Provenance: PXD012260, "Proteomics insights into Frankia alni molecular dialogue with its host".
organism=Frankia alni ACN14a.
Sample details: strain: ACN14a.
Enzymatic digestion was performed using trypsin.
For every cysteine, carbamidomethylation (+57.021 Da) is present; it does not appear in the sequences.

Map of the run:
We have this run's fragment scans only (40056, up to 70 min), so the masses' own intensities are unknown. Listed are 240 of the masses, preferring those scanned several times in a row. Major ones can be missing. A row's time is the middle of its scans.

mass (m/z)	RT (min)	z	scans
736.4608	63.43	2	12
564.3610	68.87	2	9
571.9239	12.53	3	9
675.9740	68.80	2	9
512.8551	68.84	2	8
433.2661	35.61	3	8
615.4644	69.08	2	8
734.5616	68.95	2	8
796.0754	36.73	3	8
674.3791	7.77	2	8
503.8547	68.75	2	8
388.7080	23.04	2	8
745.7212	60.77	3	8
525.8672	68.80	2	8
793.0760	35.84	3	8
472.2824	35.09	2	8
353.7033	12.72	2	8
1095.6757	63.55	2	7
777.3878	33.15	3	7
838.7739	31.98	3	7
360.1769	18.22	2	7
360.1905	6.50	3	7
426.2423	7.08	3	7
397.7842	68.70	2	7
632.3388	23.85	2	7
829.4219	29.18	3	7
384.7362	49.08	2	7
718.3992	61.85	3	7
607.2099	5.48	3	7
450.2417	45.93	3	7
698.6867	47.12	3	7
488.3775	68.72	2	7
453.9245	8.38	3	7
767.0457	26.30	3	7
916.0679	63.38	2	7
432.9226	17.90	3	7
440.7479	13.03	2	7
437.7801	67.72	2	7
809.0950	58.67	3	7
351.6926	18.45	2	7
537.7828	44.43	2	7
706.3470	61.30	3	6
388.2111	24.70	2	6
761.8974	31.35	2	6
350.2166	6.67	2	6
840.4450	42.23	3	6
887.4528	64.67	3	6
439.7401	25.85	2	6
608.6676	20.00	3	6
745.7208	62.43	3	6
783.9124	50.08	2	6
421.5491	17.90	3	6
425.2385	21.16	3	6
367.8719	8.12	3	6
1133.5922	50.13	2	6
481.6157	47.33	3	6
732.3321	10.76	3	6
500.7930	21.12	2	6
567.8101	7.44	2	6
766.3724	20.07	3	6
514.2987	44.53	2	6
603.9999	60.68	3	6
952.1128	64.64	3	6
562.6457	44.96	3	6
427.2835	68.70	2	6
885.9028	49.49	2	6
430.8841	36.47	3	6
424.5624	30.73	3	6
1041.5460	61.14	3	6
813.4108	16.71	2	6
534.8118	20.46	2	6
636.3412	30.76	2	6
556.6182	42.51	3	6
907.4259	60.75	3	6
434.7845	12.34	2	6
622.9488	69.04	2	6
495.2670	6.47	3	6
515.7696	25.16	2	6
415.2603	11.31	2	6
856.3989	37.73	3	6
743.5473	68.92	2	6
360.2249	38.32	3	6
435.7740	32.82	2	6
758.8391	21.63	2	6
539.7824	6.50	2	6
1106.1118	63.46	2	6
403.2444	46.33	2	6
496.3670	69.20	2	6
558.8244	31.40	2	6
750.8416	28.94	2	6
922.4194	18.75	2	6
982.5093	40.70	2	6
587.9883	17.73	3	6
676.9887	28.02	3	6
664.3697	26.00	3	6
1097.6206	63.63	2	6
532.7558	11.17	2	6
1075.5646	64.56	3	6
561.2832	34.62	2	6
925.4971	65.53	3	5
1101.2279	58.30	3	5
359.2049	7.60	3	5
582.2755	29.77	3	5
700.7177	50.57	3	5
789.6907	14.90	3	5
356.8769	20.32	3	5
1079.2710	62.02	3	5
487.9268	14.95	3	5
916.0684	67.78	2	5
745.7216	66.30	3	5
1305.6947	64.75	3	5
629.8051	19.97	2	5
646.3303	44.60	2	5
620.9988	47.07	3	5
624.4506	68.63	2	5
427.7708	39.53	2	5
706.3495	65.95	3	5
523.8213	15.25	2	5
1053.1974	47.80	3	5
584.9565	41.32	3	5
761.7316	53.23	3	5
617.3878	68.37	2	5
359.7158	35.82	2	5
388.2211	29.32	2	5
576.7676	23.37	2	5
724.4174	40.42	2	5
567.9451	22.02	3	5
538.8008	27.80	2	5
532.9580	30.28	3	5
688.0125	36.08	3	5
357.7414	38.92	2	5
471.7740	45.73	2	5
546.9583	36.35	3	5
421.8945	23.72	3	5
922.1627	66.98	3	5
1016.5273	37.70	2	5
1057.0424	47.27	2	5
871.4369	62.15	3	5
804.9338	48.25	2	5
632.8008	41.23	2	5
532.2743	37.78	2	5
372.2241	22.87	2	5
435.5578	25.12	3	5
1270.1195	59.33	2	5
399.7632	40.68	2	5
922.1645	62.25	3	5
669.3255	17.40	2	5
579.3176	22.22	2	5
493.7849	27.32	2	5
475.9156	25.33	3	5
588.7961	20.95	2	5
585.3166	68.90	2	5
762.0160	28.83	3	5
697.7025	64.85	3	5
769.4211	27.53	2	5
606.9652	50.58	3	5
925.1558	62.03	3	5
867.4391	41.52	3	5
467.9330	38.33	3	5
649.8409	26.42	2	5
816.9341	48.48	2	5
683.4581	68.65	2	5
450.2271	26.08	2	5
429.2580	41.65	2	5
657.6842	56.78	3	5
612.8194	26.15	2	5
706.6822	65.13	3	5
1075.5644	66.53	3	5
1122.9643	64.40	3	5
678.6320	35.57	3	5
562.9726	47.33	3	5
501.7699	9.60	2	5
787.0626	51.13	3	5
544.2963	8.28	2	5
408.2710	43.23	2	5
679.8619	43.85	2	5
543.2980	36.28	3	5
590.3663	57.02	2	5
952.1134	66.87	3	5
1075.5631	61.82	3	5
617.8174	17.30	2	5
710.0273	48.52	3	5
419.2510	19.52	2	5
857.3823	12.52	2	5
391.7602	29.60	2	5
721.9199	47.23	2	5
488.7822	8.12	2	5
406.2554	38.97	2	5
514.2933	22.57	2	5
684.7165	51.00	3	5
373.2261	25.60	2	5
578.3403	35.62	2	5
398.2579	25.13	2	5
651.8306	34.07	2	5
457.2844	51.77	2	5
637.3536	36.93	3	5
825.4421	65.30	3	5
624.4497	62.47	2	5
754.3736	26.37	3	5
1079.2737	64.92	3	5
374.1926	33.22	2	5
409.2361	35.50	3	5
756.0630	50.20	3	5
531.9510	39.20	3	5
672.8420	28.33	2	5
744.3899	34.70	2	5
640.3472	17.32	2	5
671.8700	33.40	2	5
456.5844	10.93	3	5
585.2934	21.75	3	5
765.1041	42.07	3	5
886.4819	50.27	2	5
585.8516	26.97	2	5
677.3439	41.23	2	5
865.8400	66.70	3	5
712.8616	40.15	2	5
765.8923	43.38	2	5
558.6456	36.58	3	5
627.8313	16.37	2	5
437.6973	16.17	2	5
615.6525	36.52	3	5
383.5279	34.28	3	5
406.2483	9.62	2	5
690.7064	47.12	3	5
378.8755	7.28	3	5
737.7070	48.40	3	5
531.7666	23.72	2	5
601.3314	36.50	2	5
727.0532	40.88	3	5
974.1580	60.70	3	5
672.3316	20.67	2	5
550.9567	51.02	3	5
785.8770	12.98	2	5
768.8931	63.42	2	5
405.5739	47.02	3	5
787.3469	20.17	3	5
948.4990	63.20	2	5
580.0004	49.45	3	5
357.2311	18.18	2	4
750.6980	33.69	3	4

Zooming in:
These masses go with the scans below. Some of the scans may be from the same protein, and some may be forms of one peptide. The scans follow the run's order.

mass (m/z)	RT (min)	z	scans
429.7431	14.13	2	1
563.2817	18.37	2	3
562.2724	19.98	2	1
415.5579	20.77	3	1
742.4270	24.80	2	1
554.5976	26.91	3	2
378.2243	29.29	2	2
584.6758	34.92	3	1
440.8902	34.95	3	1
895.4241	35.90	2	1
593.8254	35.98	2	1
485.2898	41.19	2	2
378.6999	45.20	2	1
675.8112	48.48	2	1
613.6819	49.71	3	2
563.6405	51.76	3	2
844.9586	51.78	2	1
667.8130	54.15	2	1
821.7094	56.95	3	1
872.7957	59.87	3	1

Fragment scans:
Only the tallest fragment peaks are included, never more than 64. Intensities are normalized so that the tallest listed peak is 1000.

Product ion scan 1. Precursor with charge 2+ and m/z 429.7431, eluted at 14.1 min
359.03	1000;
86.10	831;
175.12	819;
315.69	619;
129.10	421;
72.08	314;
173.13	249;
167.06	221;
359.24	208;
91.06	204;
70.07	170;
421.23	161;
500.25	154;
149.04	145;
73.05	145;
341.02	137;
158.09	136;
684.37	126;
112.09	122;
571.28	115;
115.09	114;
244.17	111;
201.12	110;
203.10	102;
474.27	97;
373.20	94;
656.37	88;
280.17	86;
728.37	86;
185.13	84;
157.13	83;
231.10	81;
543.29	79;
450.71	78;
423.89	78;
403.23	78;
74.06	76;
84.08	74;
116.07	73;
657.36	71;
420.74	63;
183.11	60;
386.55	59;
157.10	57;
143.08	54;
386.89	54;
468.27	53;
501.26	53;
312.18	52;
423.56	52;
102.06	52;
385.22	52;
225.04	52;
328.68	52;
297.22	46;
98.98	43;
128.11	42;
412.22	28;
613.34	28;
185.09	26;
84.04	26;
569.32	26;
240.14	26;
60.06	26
Best hit: IDRDALR (90%)
Fragment assignments: 86.10: L/I immonium; 175.12: y1+; 315.69: y5++; 359.24: y3+; 421.23: precursor-NH3++; 500.25: b4+; 158.09: y1-NH3+; 684.37: b6+; 112.09: R-NH3 immonium; 571.28: b5+; 201.12: a2+; 474.27: y4+; 373.20: y6++; 728.37: y6-NH3+; 185.13: int. AL; 157.13: int. AL-CO; 543.29: a5+; 420.74: precursor-H2O++; 385.22: b3+; 613.34: y5-NH3+

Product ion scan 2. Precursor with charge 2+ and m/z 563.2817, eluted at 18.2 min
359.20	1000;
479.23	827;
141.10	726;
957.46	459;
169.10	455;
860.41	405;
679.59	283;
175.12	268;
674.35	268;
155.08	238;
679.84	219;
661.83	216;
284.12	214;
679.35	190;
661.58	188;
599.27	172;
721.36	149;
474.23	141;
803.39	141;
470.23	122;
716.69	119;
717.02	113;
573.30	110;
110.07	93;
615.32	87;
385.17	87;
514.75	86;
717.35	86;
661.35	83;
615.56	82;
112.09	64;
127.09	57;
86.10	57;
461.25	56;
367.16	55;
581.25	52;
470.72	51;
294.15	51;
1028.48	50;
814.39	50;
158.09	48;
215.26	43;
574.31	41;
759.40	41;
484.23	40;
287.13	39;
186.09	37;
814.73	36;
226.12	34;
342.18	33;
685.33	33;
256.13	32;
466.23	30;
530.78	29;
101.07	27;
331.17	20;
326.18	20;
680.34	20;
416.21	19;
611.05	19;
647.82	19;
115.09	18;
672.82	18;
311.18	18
Best hit: PAPGETVDPSR (99%)
Protein: Phenylalanine--tRNA ligase alpha subunit (pheS, Q0RFA3)
Fragment assignments: 359.20: y3+; 479.23: y9++; 141.10: a2+; 957.46: y9+; 169.10: b2+; 860.41: y8+; 175.12: y1+; 674.35: y6+; 155.08: int. PG; 284.12: int. PGE; 599.27: int. PGETVD; 474.23: y4+; 803.39: y7+; 470.23: y9-H2O++; 573.30: y5+; 385.17: int. PGET; 514.75: y10++; 112.09: R-NH3 immonium; 127.09: int. PG-CO; 470.72: y9-NH3++; 158.09: y1-NH3+; 226.12: int. APG; 342.18: y3-NH3+

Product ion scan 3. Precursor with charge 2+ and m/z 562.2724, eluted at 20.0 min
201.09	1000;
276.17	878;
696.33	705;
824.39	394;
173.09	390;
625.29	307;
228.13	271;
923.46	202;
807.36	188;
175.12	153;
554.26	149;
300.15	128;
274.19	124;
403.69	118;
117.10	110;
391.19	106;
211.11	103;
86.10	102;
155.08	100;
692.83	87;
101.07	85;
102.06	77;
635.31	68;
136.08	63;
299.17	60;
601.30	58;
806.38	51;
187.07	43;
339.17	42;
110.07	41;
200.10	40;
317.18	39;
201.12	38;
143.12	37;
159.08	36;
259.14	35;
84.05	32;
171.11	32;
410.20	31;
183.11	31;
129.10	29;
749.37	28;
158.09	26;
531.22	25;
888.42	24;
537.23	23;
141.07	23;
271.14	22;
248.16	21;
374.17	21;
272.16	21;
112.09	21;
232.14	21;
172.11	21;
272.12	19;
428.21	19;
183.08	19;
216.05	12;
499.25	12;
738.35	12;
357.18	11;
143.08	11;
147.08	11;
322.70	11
Best hit: AEVQAAYDTR (99%)
Protein: Phenylalanine--tRNA ligase alpha subunit (pheS, Q0RFA3)
Fragment assignments: 201.09: b2+; 276.17: y2+; 696.33: y6+; 824.39: y7+; 173.09: a2+; 625.29: y5+; 228.13: int. VQ; 923.46: y8+; 807.36: y7-NH3+; 175.12: y1+; 554.26: y4+; 300.15: b3+; 403.69: y7-H2O++; 391.19: y3+; 101.07: Q immonium; 102.06: E immonium; 136.08: Y immonium; 299.17: int. VQA; 806.38: y7-H2O+; 339.17: int. EVQ-H2O; 200.10: int. QA; 259.14: y2-NH3+; 84.05: E-H2O immonium; 410.20: b4-H2O+; 158.09: y1-NH3+; 537.23: y4-NH3+; 271.14: int. QAA; 374.17: y3-NH3+; 272.16: a3+; 112.09: R-NH3 immonium; 172.11: int. QA-CO; 428.21: b4+; 183.08: b2-H2O+; 499.25: b5+; 357.18: int. EVQ; 143.08: int. AA

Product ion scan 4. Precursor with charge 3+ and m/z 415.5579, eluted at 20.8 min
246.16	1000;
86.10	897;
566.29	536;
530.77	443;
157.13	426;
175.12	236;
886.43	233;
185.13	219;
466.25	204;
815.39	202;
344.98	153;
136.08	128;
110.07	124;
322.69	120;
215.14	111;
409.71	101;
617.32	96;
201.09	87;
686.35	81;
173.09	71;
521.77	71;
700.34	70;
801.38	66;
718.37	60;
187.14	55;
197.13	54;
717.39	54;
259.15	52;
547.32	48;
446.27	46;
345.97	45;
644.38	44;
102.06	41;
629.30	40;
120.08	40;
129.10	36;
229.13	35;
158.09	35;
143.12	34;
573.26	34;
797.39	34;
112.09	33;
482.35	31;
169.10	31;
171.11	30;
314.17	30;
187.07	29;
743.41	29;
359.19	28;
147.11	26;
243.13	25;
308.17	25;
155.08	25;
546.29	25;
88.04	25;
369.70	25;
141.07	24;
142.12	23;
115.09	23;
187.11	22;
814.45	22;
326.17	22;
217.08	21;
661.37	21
Best hit: LAELTAERDAR (99%)
Protein: Phenylalanine--tRNA ligase alpha subunit (pheS, Q0RFA3)
Fragment assignments: 246.16: y2+; 86.10: L/I immonium; 566.29: y10++; 530.77: y9++; 157.13: a2+; 175.12: y1+; 185.13: b2+; 466.25: y8++; 215.14: int. LT; 409.71: y7++; 201.09: int. AE; 173.09: int. TA; 521.77: y9-H2O++; 700.34: y6-NH3+; 801.38: y7-NH3+; 187.14: int. LT-CO; 197.13: int. LT-H2O; 259.15: y4++; 102.06: E immonium; 629.30: y5-NH3+; 229.13: y2-NH3+; 158.09: y1-NH3+; 112.09: R-NH3 immonium; 314.17: b3+; 187.07: int. DA; 359.19: y6++; 243.13: int. EL; 155.08: int. TA-H2O; 88.04: D immonium

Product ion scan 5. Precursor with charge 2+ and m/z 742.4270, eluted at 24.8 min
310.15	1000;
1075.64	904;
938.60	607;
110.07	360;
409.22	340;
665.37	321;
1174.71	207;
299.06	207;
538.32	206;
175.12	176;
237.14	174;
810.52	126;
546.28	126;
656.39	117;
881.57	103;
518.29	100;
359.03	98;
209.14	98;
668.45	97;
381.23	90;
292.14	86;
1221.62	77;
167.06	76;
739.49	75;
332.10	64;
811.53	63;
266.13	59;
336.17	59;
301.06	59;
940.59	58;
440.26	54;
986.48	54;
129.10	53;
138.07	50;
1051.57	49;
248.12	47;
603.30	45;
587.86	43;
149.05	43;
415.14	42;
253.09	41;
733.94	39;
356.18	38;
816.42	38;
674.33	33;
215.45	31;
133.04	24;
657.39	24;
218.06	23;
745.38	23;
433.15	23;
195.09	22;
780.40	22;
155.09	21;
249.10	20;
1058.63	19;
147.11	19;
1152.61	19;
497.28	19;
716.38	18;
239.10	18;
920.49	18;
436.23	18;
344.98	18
Best hit: TAHVHGAAAPLVLAR (99%)
Protein: Phenylalanine--tRNA ligase alpha subunit (pheS, Q0RFA3)
Fragment assignments: 310.15: b3+; 1075.64: y11+; 110.07: H immonium; 409.22: b4+; 1174.71: y12+; 538.32: y11++; 175.12: y1+; 237.14: int. HV; 810.52: y8+; 546.28: b5+; 656.39: y13++; 881.57: y9+; 518.29: a5+; 209.14: int. HV-CO; 668.45: y6+; 381.23: a4+; 292.14: b3-H2O+; 739.49: y7+; 266.13: int. HGA; 603.30: b6+; 587.86: y12++; 816.42: b9+; 674.33: b7+; 745.38: b8+; 195.09: int. HG; 1058.63: y11-NH3+

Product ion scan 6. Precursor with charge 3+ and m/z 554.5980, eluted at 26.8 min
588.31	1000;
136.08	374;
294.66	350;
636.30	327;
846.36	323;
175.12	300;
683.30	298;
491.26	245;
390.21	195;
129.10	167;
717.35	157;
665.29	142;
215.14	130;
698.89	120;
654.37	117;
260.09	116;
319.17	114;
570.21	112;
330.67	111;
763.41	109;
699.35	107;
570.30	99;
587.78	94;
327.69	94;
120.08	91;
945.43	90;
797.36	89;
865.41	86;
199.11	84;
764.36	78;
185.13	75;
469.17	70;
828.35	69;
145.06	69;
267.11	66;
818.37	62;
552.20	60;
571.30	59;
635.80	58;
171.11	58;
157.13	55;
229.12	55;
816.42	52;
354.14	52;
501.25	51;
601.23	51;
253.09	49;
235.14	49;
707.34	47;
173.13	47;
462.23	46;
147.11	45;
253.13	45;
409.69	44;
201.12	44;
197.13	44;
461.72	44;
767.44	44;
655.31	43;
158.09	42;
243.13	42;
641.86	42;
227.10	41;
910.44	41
Best hit: SEHDTLYVEPTASGR (99%)
Protein: Phenylalanine--tRNA ligase alpha subunit (pheS, Q0RFA3)
Fragment assignments: 588.31: y6+; 136.08: Y immonium; 294.66: y6++; 846.36: b7+; 175.12: y1+; 683.30: b6+; 491.26: y5+; 390.21: y4+; 717.35: y7+; 665.29: b6-H2O+; 215.14: int. TL; 319.17: y3+; 570.21: b5+; 699.35: y7-H2O+; 570.30: y6-H2O+; 945.43: b8+; 199.11: int. PT; 469.17: b4+; 828.35: b7-H2O+; 145.06: int. SG; 267.11: int. EH; 818.37: a7+; 552.20: b5-H2O+; 171.11: int. PT-CO; 229.12: int. VE; 816.42: y8+; 354.14: b3+; 253.09: int. HD; 201.12: int. VE-CO; 197.13: int. TL-H2O; 655.31: a6+; 158.09: y1-NH3+; 227.10: int. EP
Probable second peptide in the scan: ELTGAGMSDVK (2+, m/z 554.27): 147.11: y1+; 243.13: b2+; 636.30: y6+; 707.34: y7+; 764.36: y8+; 865.41: y9+

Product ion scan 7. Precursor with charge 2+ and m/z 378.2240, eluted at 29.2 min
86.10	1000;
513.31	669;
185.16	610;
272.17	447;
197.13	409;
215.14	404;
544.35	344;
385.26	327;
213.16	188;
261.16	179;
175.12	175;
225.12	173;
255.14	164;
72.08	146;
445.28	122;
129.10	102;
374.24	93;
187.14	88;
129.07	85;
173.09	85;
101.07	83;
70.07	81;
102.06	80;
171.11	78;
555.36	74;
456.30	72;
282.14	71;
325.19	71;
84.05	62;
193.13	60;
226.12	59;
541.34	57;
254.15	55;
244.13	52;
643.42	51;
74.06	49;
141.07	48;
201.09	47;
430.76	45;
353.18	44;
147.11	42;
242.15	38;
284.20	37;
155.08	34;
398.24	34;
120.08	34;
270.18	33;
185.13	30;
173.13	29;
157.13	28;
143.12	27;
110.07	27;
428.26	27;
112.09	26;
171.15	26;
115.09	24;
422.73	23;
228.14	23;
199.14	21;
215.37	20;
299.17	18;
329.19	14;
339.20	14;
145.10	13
Best hit: ELGALPR (99%)
Protein: Phenylalanine--tRNA ligase alpha subunit (pheS, Q0RFA3)
Fragment assignments: 86.10: L/I immonium; 513.31: y5+; 272.17: y2+; 215.14: a2+; 385.26: y3+; 175.12: y1+; 225.12: b2-H2O+; 255.14: y2-NH3+; 129.07: int. GA; 101.07: int. GA-CO; 70.07: P immonium; 102.06: a1+; 171.11: int. LG; 456.30: y4+; 282.14: b3-H2O+; 84.05: E-H2O immonium; 353.18: b4-H2O+; 242.15: int. LGA; 185.13: int. AL; 157.13: int. AL-CO; 143.12: int. LG-CO; 112.09: R-NH3 immonium; 339.20: int. GALP

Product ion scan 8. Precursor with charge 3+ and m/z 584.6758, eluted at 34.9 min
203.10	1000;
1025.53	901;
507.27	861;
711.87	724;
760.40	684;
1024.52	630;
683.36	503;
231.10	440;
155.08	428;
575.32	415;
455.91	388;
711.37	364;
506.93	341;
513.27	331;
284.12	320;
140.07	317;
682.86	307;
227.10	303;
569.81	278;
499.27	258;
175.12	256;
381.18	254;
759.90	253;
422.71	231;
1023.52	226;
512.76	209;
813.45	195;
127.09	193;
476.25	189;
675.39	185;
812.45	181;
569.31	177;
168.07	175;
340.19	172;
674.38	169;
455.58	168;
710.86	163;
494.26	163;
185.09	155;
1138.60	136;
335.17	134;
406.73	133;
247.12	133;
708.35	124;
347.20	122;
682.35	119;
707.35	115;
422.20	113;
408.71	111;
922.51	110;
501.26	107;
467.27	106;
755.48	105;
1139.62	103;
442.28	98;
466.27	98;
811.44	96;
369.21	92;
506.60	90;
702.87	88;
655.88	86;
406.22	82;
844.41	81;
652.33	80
Best hit: VLREERVDVTLPVAR (60%); else anything else (40%)
Protein: Phenylalanine--tRNA ligase alpha subunit (pheS, Q0RFA3), if the peptide is right
Fragment assignments: 499.27: b8++; 175.12: y1+; 755.48: y7+; 442.28: y4+; 655.88: b11++

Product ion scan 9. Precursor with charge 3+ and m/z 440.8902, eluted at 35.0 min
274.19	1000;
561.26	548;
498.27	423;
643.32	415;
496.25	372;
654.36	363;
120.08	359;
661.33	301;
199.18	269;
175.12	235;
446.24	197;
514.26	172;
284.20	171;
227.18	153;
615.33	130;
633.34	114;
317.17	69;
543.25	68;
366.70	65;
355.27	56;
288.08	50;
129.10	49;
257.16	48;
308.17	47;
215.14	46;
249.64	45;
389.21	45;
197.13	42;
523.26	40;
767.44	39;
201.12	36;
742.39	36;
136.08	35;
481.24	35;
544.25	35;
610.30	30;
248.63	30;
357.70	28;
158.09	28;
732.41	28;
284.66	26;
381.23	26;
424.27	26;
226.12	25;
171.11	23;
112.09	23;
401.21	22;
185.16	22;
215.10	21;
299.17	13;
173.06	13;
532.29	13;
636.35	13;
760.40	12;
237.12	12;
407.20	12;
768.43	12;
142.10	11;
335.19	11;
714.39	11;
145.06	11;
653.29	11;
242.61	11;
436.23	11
Best hit: EIRDFVDGDVR (99%)
Protein: Phenylalanine--tRNA ligase alpha subunit (pheS, Q0RFA3)
Fragment assignments: 274.19: y2+; 561.26: y5+; 643.32: b5-H2O+; 496.25: b4-H2O+; 120.08: F immonium; 661.33: b5+; 175.12: y1+; 446.24: y4+; 514.26: b4+; 633.34: a5+; 543.25: y5-H2O+; 288.08: int. DGD; 257.16: y2-NH3+; 215.14: a2+; 389.21: y3+; 742.39: b6-H2O+; 248.63: b4-H2O++; 158.09: y1-NH3+; 732.41: a6+; 381.23: b3-H2O+; 112.09: R-NH3 immonium; 215.10: int. VD; 173.06: int. DG; 532.29: int. IRDF; 760.40: b6+; 145.06: int. DG-CO
Probable second peptide in the scan: LLGVPPER (2+, m/z 440.77): 227.18: b2+; 284.20: b3+; 498.27: y4+; 654.36: y6+; 767.44: y7+

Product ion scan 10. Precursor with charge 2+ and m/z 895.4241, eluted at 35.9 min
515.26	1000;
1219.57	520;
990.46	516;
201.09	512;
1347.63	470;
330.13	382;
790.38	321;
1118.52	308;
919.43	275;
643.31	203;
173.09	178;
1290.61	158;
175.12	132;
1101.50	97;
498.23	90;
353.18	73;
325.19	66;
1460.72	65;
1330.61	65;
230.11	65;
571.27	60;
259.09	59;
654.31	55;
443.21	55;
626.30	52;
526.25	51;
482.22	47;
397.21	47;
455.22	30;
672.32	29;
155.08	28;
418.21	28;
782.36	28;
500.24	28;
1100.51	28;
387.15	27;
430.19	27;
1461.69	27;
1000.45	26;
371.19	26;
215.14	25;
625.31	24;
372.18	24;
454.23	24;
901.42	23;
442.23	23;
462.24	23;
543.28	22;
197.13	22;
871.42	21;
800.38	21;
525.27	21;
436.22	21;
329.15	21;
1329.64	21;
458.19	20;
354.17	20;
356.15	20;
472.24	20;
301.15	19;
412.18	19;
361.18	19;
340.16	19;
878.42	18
Best hit: AEELGATQAEFQPGGER (99%)
Protein: VOC domain-containing protein (FRAAL0674, Q0RSV6)
Fragment assignments: 515.26: y5+; 1219.57: y11+; 990.46: y9+; 201.09: b2+; 1347.63: y13+; 330.13: b3+; 790.38: y7+; 1118.52: y10+; 919.43: y8+; 643.31: y6+; 173.09: a2+; 1290.61: y12+; 175.12: y1+; 1101.50: y10-NH3+; 498.23: y5-NH3+; 1460.72: y14+; 1330.61: y13-NH3+; 230.11: int. TQ; 571.27: b6+; 259.09: int. EE; 654.31: b7-H2O+; 443.21: b4+; 482.22: b5-H2O+; 672.32: b7+; 155.08: int. PG; 418.21: y4+; 782.36: b8-H2O+; 500.24: b5+; 1100.51: y10-H2O+; 430.19: int. TQAE; 1000.45: b10+; 371.19: int. ELGA; 625.31: y6-H2O+; 901.42: y8-H2O+; 543.28: a6+; 871.42: b9+; 800.38: b8+; 329.15: int. QAE; 472.24: a5+; 301.15: int. ATQ; 361.18: y3+; 340.16: int. QPGG

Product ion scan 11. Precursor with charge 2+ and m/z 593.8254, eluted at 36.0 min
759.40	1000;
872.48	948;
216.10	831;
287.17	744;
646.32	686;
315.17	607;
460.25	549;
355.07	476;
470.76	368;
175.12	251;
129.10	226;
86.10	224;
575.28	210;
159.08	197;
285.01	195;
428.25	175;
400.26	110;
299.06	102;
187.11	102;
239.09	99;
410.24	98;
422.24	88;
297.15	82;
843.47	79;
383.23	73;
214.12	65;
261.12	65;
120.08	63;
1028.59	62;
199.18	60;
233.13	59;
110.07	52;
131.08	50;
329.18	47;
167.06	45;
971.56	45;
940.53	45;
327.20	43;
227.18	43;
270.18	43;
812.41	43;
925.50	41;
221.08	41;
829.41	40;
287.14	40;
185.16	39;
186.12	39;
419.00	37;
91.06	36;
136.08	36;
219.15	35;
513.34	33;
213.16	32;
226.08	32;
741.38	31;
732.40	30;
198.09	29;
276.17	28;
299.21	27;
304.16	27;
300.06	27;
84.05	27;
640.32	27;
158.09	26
Best hit: TGGVILADGVER (99%)
Protein: YCII-related domain-containing protein (FRAAL3734, Q0RJD5)
Fragment assignments: 759.40: y7+; 872.48: y8+; 216.10: b3+; 287.17: a4+; 646.32: y6+; 315.17: b4+; 460.25: y4+; 175.12: y1+; 86.10: L/I immonium; 575.28: y5+; 159.08: b2+; 428.25: b5+; 400.26: a5+; 410.24: b5-H2O+; 297.15: b4-H2O+; 214.12: int. GGV; 199.18: int. IL-CO; 131.08: a2+; 327.20: int. GGVI; 227.18: int. IL; 270.18: int. GVI; 287.14: y2-NH3+; 185.16: int. VI-CO; 213.16: int. VI; 198.09: b3-H2O+; 304.16: y2+; 84.05: E-H2O immonium; 158.09: y1-NH3+

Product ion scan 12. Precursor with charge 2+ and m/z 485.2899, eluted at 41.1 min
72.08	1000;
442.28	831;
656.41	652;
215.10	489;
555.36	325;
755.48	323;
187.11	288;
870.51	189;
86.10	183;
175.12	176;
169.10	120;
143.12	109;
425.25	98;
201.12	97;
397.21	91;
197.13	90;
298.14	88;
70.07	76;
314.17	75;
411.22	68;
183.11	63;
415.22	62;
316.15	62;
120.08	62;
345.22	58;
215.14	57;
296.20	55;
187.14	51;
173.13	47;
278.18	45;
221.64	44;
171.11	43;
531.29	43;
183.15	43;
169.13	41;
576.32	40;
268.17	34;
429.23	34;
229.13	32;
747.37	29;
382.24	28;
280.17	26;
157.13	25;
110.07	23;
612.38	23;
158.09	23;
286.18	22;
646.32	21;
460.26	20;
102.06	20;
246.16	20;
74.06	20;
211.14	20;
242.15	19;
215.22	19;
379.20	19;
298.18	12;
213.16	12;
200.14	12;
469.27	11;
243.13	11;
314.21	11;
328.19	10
Best hit: VDVTLPVAR (99%)
Protein: Phenylalanine--tRNA ligase alpha subunit (pheS, Q0RFA3)
Fragment assignments: 72.08: V immonium; 442.28: y4+; 656.41: y6+; 215.10: b2+; 555.36: y5+; 755.48: y7+; 187.11: a2+; 870.51: y8+; 86.10: L/I immonium; 175.12: y1+; 143.12: int. VA-CO; 425.25: y4-NH3+; 201.12: int. VT; 397.21: b4-H2O+; 197.13: int. PV; 298.14: int. DVT-H2O; 70.07: P immonium; 314.17: b3+; 183.11: int. VT-H2O; 415.22: b4+; 316.15: int. DVT; 345.22: y3+; 215.14: int. TL; 296.20: int. VTL-H2O; 187.14: int. TL-CO; 173.13: int. VT-CO; 278.18: y5++; 221.64: y4++; 171.11: int. VA; 183.15: int. LP-CO; 169.13: int. PV-CO; 268.17: int. PVA; 429.23: int. DVTL; 229.13: y2-NH3+; 158.09: y1-NH3+; 286.18: a3+; 246.16: y2+; 74.06: T immonium; 211.14: int. LP; 314.21: int. VTL

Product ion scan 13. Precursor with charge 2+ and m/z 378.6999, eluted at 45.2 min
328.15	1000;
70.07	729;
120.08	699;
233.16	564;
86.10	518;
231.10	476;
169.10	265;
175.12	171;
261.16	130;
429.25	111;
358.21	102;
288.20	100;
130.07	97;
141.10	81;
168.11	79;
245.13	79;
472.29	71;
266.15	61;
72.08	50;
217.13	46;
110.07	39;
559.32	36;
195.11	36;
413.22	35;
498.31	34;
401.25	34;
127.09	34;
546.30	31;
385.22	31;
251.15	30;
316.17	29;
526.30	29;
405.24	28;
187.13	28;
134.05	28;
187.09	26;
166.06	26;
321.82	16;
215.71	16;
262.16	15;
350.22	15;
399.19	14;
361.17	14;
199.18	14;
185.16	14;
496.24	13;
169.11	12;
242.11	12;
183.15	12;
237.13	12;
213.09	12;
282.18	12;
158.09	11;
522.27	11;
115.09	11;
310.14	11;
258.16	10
Best hit: FLPAPPD (99%)
Protein: YCII-related domain-containing protein (FRAAL3734, Q0RJD5)
Fragment assignments: 328.15: y3+; 70.07: P immonium; 120.08: F immonium; 233.16: a2+; 86.10: L/I immonium; 231.10: y2+; 169.10: int. PA; 261.16: b2+; 429.25: b4+; 358.21: b3+; 141.10: int. PA-CO; 266.15: int. PAP; 195.11: int. PP; 498.31: a5+; 401.25: a4+; 526.30: b5+; 134.05: y1+; 399.19: y4+; 496.24: y5+; 213.09: y2-H2O+; 282.18: int. LPA; 310.14: y3-H2O+

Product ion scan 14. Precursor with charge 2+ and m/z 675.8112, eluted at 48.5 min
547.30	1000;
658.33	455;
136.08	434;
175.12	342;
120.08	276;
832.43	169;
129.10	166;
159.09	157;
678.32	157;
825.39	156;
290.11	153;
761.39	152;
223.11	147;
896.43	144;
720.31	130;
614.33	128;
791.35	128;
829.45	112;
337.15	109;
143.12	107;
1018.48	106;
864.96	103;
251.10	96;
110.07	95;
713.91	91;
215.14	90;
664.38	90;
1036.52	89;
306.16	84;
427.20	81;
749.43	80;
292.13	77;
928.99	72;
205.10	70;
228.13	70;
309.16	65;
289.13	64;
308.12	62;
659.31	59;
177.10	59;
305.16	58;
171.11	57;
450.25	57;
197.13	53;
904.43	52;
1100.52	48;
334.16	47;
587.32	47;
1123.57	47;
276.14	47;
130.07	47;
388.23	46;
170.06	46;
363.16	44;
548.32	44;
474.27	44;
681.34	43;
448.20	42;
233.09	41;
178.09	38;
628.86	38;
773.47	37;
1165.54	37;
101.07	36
Best hit: YSGFAFGM(ox)GLER (99%)
Protein: Phenylalanine--tRNA ligase alpha subunit (pheS, Q0RFA3)
Fragment assignments: 136.08: Y immonium; 175.12: y1+; 120.08: F immonium; 832.43: y8-CH4SO+; 678.32: y6+; 825.39: y7+; 290.11: b3-H2O+; 761.39: y7-CH4SO+; 223.11: a2+; 896.43: y8+; 614.33: y6-CH4SO+; 251.10: b2+; 1036.52: y10-CH4SO+; 292.13: int. SGF; 308.12: b3+; 1100.52: y10+; 276.14: int. GFA; 474.27: y4+; 233.09: b2-H2O+
Probable second peptide in the scan: WFNLAGCDNVR (2+, m/z 676.31): 334.16: b2+; 388.23: y3+; 448.20: b3+; 720.31: y6+; 791.35: y7+; 904.43: y8+; 1018.48: y9+; 1165.54: y10+

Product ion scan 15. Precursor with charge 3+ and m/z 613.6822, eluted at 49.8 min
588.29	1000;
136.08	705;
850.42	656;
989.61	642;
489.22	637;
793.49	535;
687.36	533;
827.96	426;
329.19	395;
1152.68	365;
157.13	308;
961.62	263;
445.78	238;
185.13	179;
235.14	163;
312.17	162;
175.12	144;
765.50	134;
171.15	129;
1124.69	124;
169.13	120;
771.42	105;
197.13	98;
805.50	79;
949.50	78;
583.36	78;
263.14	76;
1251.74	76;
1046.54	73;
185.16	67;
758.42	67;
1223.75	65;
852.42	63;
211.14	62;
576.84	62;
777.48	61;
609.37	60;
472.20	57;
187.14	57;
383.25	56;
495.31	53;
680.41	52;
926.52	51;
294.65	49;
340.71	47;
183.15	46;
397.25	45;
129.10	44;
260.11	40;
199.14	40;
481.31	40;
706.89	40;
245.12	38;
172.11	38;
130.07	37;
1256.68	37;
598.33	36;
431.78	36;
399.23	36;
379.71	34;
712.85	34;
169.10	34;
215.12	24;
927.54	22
Best hit: ALLERPLPVYVVCPGR (99%)
Protein: Phenylalanine--tRNA ligase alpha subunit (pheS, Q0RFA3)
Fragment assignments: 588.29: y5+; 136.08: Y immonium; 850.42: y7+; 989.61: b9+; 489.22: y4+; 793.49: b7+; 687.36: y6+; 827.96: y14++; 329.19: y3+; 1152.68: b10+; 157.13: a2+; 961.62: a9+; 445.78: b8++; 185.13: b2+; 235.14: int. VY-CO; 312.17: y3-NH3+; 175.12: y1+; 765.50: a7+; 171.15: int. VV-CO; 1124.69: a10+; 169.13: int. PV-CO; 771.42: y13++; 197.13: int. PV; 949.50: y8+; 583.36: b5+; 263.14: int. VY; 1251.74: b11+; 1046.54: y9+; 1223.75: a11+; 211.14: int. PL; 576.84: b10++; 472.20: y4-NH3+; 495.31: b9++; 680.41: b6+; 294.65: y5++; 340.71: b6++; 183.15: int. PL-CO; 397.25: b7++; 260.11: int. VC; 199.14: int. VV; 706.89: y12++; 245.12: y4++; 1256.68: y11+; 399.23: int. LER

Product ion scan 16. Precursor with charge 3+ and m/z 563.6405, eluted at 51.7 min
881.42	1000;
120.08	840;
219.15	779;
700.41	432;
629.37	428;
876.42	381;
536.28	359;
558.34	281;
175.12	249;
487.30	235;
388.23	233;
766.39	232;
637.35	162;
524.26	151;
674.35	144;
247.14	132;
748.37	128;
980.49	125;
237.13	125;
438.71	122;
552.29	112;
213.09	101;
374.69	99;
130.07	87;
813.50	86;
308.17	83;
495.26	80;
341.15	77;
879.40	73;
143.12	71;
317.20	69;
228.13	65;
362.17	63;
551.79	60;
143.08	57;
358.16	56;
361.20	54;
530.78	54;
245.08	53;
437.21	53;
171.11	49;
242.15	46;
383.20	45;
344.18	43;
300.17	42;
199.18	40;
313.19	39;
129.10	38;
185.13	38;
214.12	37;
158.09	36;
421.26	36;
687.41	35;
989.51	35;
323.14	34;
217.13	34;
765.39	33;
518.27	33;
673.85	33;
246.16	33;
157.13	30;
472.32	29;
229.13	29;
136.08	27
Best hit: VHALDPDQLAAAVAAAR (99%)
Protein: Phenylalanine--tRNA ligase alpha subunit (pheS, Q0RFA3)
Fragment assignments: 700.41: y8+; 629.37: y7+; 876.42: b8+; 536.28: b5+; 558.34: y6+; 175.12: y1+; 487.30: y5+; 388.23: y4+; 748.37: b7+; 237.13: b2+; 438.71: b8++; 213.09: int. DP; 374.69: b7++; 813.50: y9+; 308.17: b3+; 495.26: b9++; 341.15: int. PDQ; 143.12: int. AV-CO; 317.20: y3+; 143.08: int. AA; 530.78: b10++; 437.21: int. HALD; 171.11: int. AV; 242.15: int. QL; 300.17: y3-NH3+; 313.19: int. QLA; 185.13: int. AL; 214.12: int. AAA; 158.09: y1-NH3+; 421.26: b4+; 989.51: b9+; 518.27: b5-H2O+; 246.16: y2+; 157.13: int. AL-CO; 229.13: y2-NH3+

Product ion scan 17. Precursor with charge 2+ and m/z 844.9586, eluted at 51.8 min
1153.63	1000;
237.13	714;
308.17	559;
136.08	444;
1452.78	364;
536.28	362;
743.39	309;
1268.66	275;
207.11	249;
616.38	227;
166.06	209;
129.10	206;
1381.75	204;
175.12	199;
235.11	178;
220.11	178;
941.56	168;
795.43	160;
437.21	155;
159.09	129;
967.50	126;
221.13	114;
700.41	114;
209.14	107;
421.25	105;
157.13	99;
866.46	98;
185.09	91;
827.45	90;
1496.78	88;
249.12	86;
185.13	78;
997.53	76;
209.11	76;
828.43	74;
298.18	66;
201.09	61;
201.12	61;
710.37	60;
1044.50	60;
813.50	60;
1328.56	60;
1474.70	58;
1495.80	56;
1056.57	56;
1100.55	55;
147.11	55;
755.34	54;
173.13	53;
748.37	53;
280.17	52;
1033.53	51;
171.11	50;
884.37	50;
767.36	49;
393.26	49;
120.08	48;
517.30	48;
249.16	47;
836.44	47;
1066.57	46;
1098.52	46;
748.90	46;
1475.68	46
The same neutral mass as scan 16, at another charge and at about the same time. The peaks in common include that scan's b2+, b3+, b4+, b5+, y1+, y8+ and y9+.
Best hit: VHALDPDQLAAAVAAAR (99%)
Protein: Phenylalanine--tRNA ligase alpha subunit (pheS, Q0RFA3)
Fragment assignments: 1153.63: y12+; 237.13: b2+; 308.17: b3+; 1452.78: y15+; 536.28: b5+; 1268.66: y13+; 1381.75: y14+; 175.12: y1+; 941.56: y10+; 795.43: y16++; 437.21: int. HALD; 700.41: y8+; 209.14: a2+; 421.25: b4+; 157.13: int. AL-CO; 1496.78: b16-H2O+; 185.13: int. AL; 209.11: int. HA; 813.50: y9+; 171.11: int. AV; 393.26: a4+; 836.44: precursor-NH3++; 748.90: b16-H2O++

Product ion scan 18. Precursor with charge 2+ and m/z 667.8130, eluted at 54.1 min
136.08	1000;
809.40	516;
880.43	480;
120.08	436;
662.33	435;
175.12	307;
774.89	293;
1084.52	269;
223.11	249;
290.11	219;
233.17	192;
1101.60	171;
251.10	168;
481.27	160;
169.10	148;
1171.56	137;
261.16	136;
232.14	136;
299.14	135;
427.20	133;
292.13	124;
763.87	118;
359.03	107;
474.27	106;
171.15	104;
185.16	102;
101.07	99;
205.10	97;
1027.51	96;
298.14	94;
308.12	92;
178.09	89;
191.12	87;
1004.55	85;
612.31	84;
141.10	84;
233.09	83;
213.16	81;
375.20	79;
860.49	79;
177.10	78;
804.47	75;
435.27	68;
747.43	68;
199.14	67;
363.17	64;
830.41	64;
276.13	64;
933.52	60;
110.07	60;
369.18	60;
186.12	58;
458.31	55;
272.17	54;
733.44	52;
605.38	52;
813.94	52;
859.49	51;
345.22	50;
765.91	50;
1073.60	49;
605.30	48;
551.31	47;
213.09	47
Against scan 14, the neutral mass is about 16.00 Da lighter. Recurring here: that scan's b2+, b3+, y1+ and y4+. Shifted by that mass: that scan's y6+ to 662.33, y7+ to 809.40, y8+ to 880.43, y10+ to 1084.52.
Best hit: YSGFAFGMGLER (99%)
Protein: Phenylalanine--tRNA ligase alpha subunit (pheS, Q0RFA3)
Fragment assignments: 136.08: Y immonium; 809.40: y7+; 880.43: y8+; 120.08: F immonium; 662.33: y6+; 175.12: y1+; 1084.52: y10+; 223.11: a2+; 290.11: b3-H2O+; 251.10: b2+; 1171.56: y11+; 292.13: int. SGF; 474.27: y4+; 205.10: int. GF; 1027.51: y9+; 308.12: b3+; 233.09: b2-H2O+; 177.10: int. GF-CO; 363.17: int. SGFA; 276.13: int. GFA; 605.30: y5+
Probable second peptide in the scan: VVTEAGAATVPAEAQFIIGR (3+, m/z 667.36): 199.14: b2+; 232.14: y2+; 345.22: y3+; 458.31: y4+; 605.38: y5+; 733.44: y6+; 804.47: y7+; 1004.55: y9+; 1101.60: y10+

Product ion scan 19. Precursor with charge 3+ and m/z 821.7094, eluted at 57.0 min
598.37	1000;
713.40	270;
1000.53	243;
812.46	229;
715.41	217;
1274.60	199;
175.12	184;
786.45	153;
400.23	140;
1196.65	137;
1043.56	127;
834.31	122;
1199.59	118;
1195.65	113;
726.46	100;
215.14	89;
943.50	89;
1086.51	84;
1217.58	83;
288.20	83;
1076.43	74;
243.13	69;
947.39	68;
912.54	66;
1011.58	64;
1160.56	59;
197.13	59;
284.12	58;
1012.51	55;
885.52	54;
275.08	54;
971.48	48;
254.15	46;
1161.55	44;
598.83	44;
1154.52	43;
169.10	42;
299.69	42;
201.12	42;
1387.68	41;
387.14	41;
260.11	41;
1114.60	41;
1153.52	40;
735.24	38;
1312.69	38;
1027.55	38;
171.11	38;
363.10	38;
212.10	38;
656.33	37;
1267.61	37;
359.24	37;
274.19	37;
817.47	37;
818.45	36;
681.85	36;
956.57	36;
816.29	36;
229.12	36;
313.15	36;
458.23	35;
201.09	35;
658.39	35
Best hit: VCSDEGWIEIGGCGMVDPNVLR (99%)
Protein: Phenylalanine--tRNA ligase alpha subunit (pheS, Q0RFA3)
Fragment assignments: 598.37: y5+; 713.40: y6+; 1000.53: y9+; 812.46: y7+; 1274.60: y12+; 175.12: y1+; 834.31: b7+; 215.14: int. IE-CO; 943.50: y8+; 1217.58: y11+; 288.20: y2+; 1076.43: b9+; 243.13: int. IE; 947.39: b8+; 1160.56: y10+; 275.08: int. GGC; 299.69: y5++; 1387.68: y13+; 260.11: b2+; 171.11: int. IG; 363.10: int. CSD; 212.10: int. PN; 816.29: b7-H2O+

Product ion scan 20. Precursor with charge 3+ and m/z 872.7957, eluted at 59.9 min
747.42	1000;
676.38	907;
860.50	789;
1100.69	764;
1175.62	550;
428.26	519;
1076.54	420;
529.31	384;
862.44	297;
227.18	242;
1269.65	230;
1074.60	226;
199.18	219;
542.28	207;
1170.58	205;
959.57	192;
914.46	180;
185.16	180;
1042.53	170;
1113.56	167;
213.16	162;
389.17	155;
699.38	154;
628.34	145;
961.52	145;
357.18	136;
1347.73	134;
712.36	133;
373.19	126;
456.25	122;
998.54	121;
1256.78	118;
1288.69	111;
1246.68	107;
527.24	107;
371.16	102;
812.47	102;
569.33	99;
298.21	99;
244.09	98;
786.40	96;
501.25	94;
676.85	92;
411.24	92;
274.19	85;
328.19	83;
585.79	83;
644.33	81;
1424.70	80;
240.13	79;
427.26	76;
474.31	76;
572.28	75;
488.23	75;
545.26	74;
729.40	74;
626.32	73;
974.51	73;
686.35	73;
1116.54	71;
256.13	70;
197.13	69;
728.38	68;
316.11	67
Best hit: ILAEDPFQQAGVTATDVIAFTPVGR (99%)
Protein: YCII-related domain-containing protein (FRAAL3734, Q0RJD5)
Fragment assignments: 747.42: y7+; 676.38: y6+; 860.50: y8+; 428.26: y4+; 529.31: y5+; 227.18: b2+; 1269.65: b12+; 1074.60: y10+; 199.18: a2+; 542.28: b5+; 1170.58: b11+; 959.57: y9+; 914.46: b8+; 185.16: int. VI-CO; 1042.53: b9+; 1113.56: b10+; 213.16: int. VI; 389.17: int. TATD; 1347.73: y13+; 373.19: int. PFQ; 1246.68: y12+; 298.21: b3+; 786.40: b7+; 501.25: int. PFQQ; 411.24: y4-NH3+; 328.19: int. DVI; 1424.70: b14-NH3+; 427.26: b4+; 572.28: int. PFQQA; 197.13: int. PV; 316.11: int. AED

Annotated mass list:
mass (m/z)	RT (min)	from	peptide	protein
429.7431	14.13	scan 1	IDRDALR	-
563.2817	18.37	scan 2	PAPGETVDPSR	pheS
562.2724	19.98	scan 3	AEVQAAYDTR	pheS
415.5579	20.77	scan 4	LAELTAERDAR	pheS
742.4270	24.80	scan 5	TAHVHGAAAPLVLAR	pheS
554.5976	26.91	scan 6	SEHDTLYVEPTASGR	pheS
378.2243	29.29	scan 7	ELGALPR	pheS
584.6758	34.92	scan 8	VLREERVDVTLPVAR (uncertain)	pheS, if the peptide is right
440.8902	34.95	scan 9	EIRDFVDGDVR	pheS
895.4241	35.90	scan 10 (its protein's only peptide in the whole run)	AEELGATQAEFQPGGER	VOC domain-containing protein (Q0RSV6) (rests on one peptide)
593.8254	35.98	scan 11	TGGVILADGVER	YCII-related domain-containing protein (Q0RJD5)
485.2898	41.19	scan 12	VDVTLPVAR	pheS
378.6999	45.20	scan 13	FLPAPPD	YCII-related domain-containing protein (Q0RJD5)
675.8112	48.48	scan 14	YSGFAFGM(ox)GLER	pheS
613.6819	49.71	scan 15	ALLERPLPVYVVCPGR	pheS
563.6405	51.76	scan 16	VHALDPDQLAAAVAAAR	pheS
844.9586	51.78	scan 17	VHALDPDQLAAAVAAAR	pheS
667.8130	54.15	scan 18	YSGFAFGMGLER	pheS
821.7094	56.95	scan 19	VCSDEGWIEIGGCGMVDPNVLR	pheS
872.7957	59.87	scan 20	ILAEDPFQQAGVTATDVIAFTPVGR	YCII-related domain-containing protein (Q0RJD5)

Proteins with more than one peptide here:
- Scans 2, 3, 4, 5, 6, 7, 9, 12, 14, 15, 16, 17, 18 and 19: 12 peptides of Phenylalanine--tRNA ligase alpha subunit (pheS, Q0RFA3). These scans cover residues 2-29, 46-60, 62-68, 83-103, 110-118, 171-185, 198-213, 297-318, 327-338 and 348-358 of its 367 residues. Scan 8 may belong here too.
- Scans 11, 13 and 20: 3 peptides of YCII-related domain-containing protein (FRAAL3734, Q0RJD5). These scans cover residues 41-52, 58-82 and 90-96 of its 96 residues.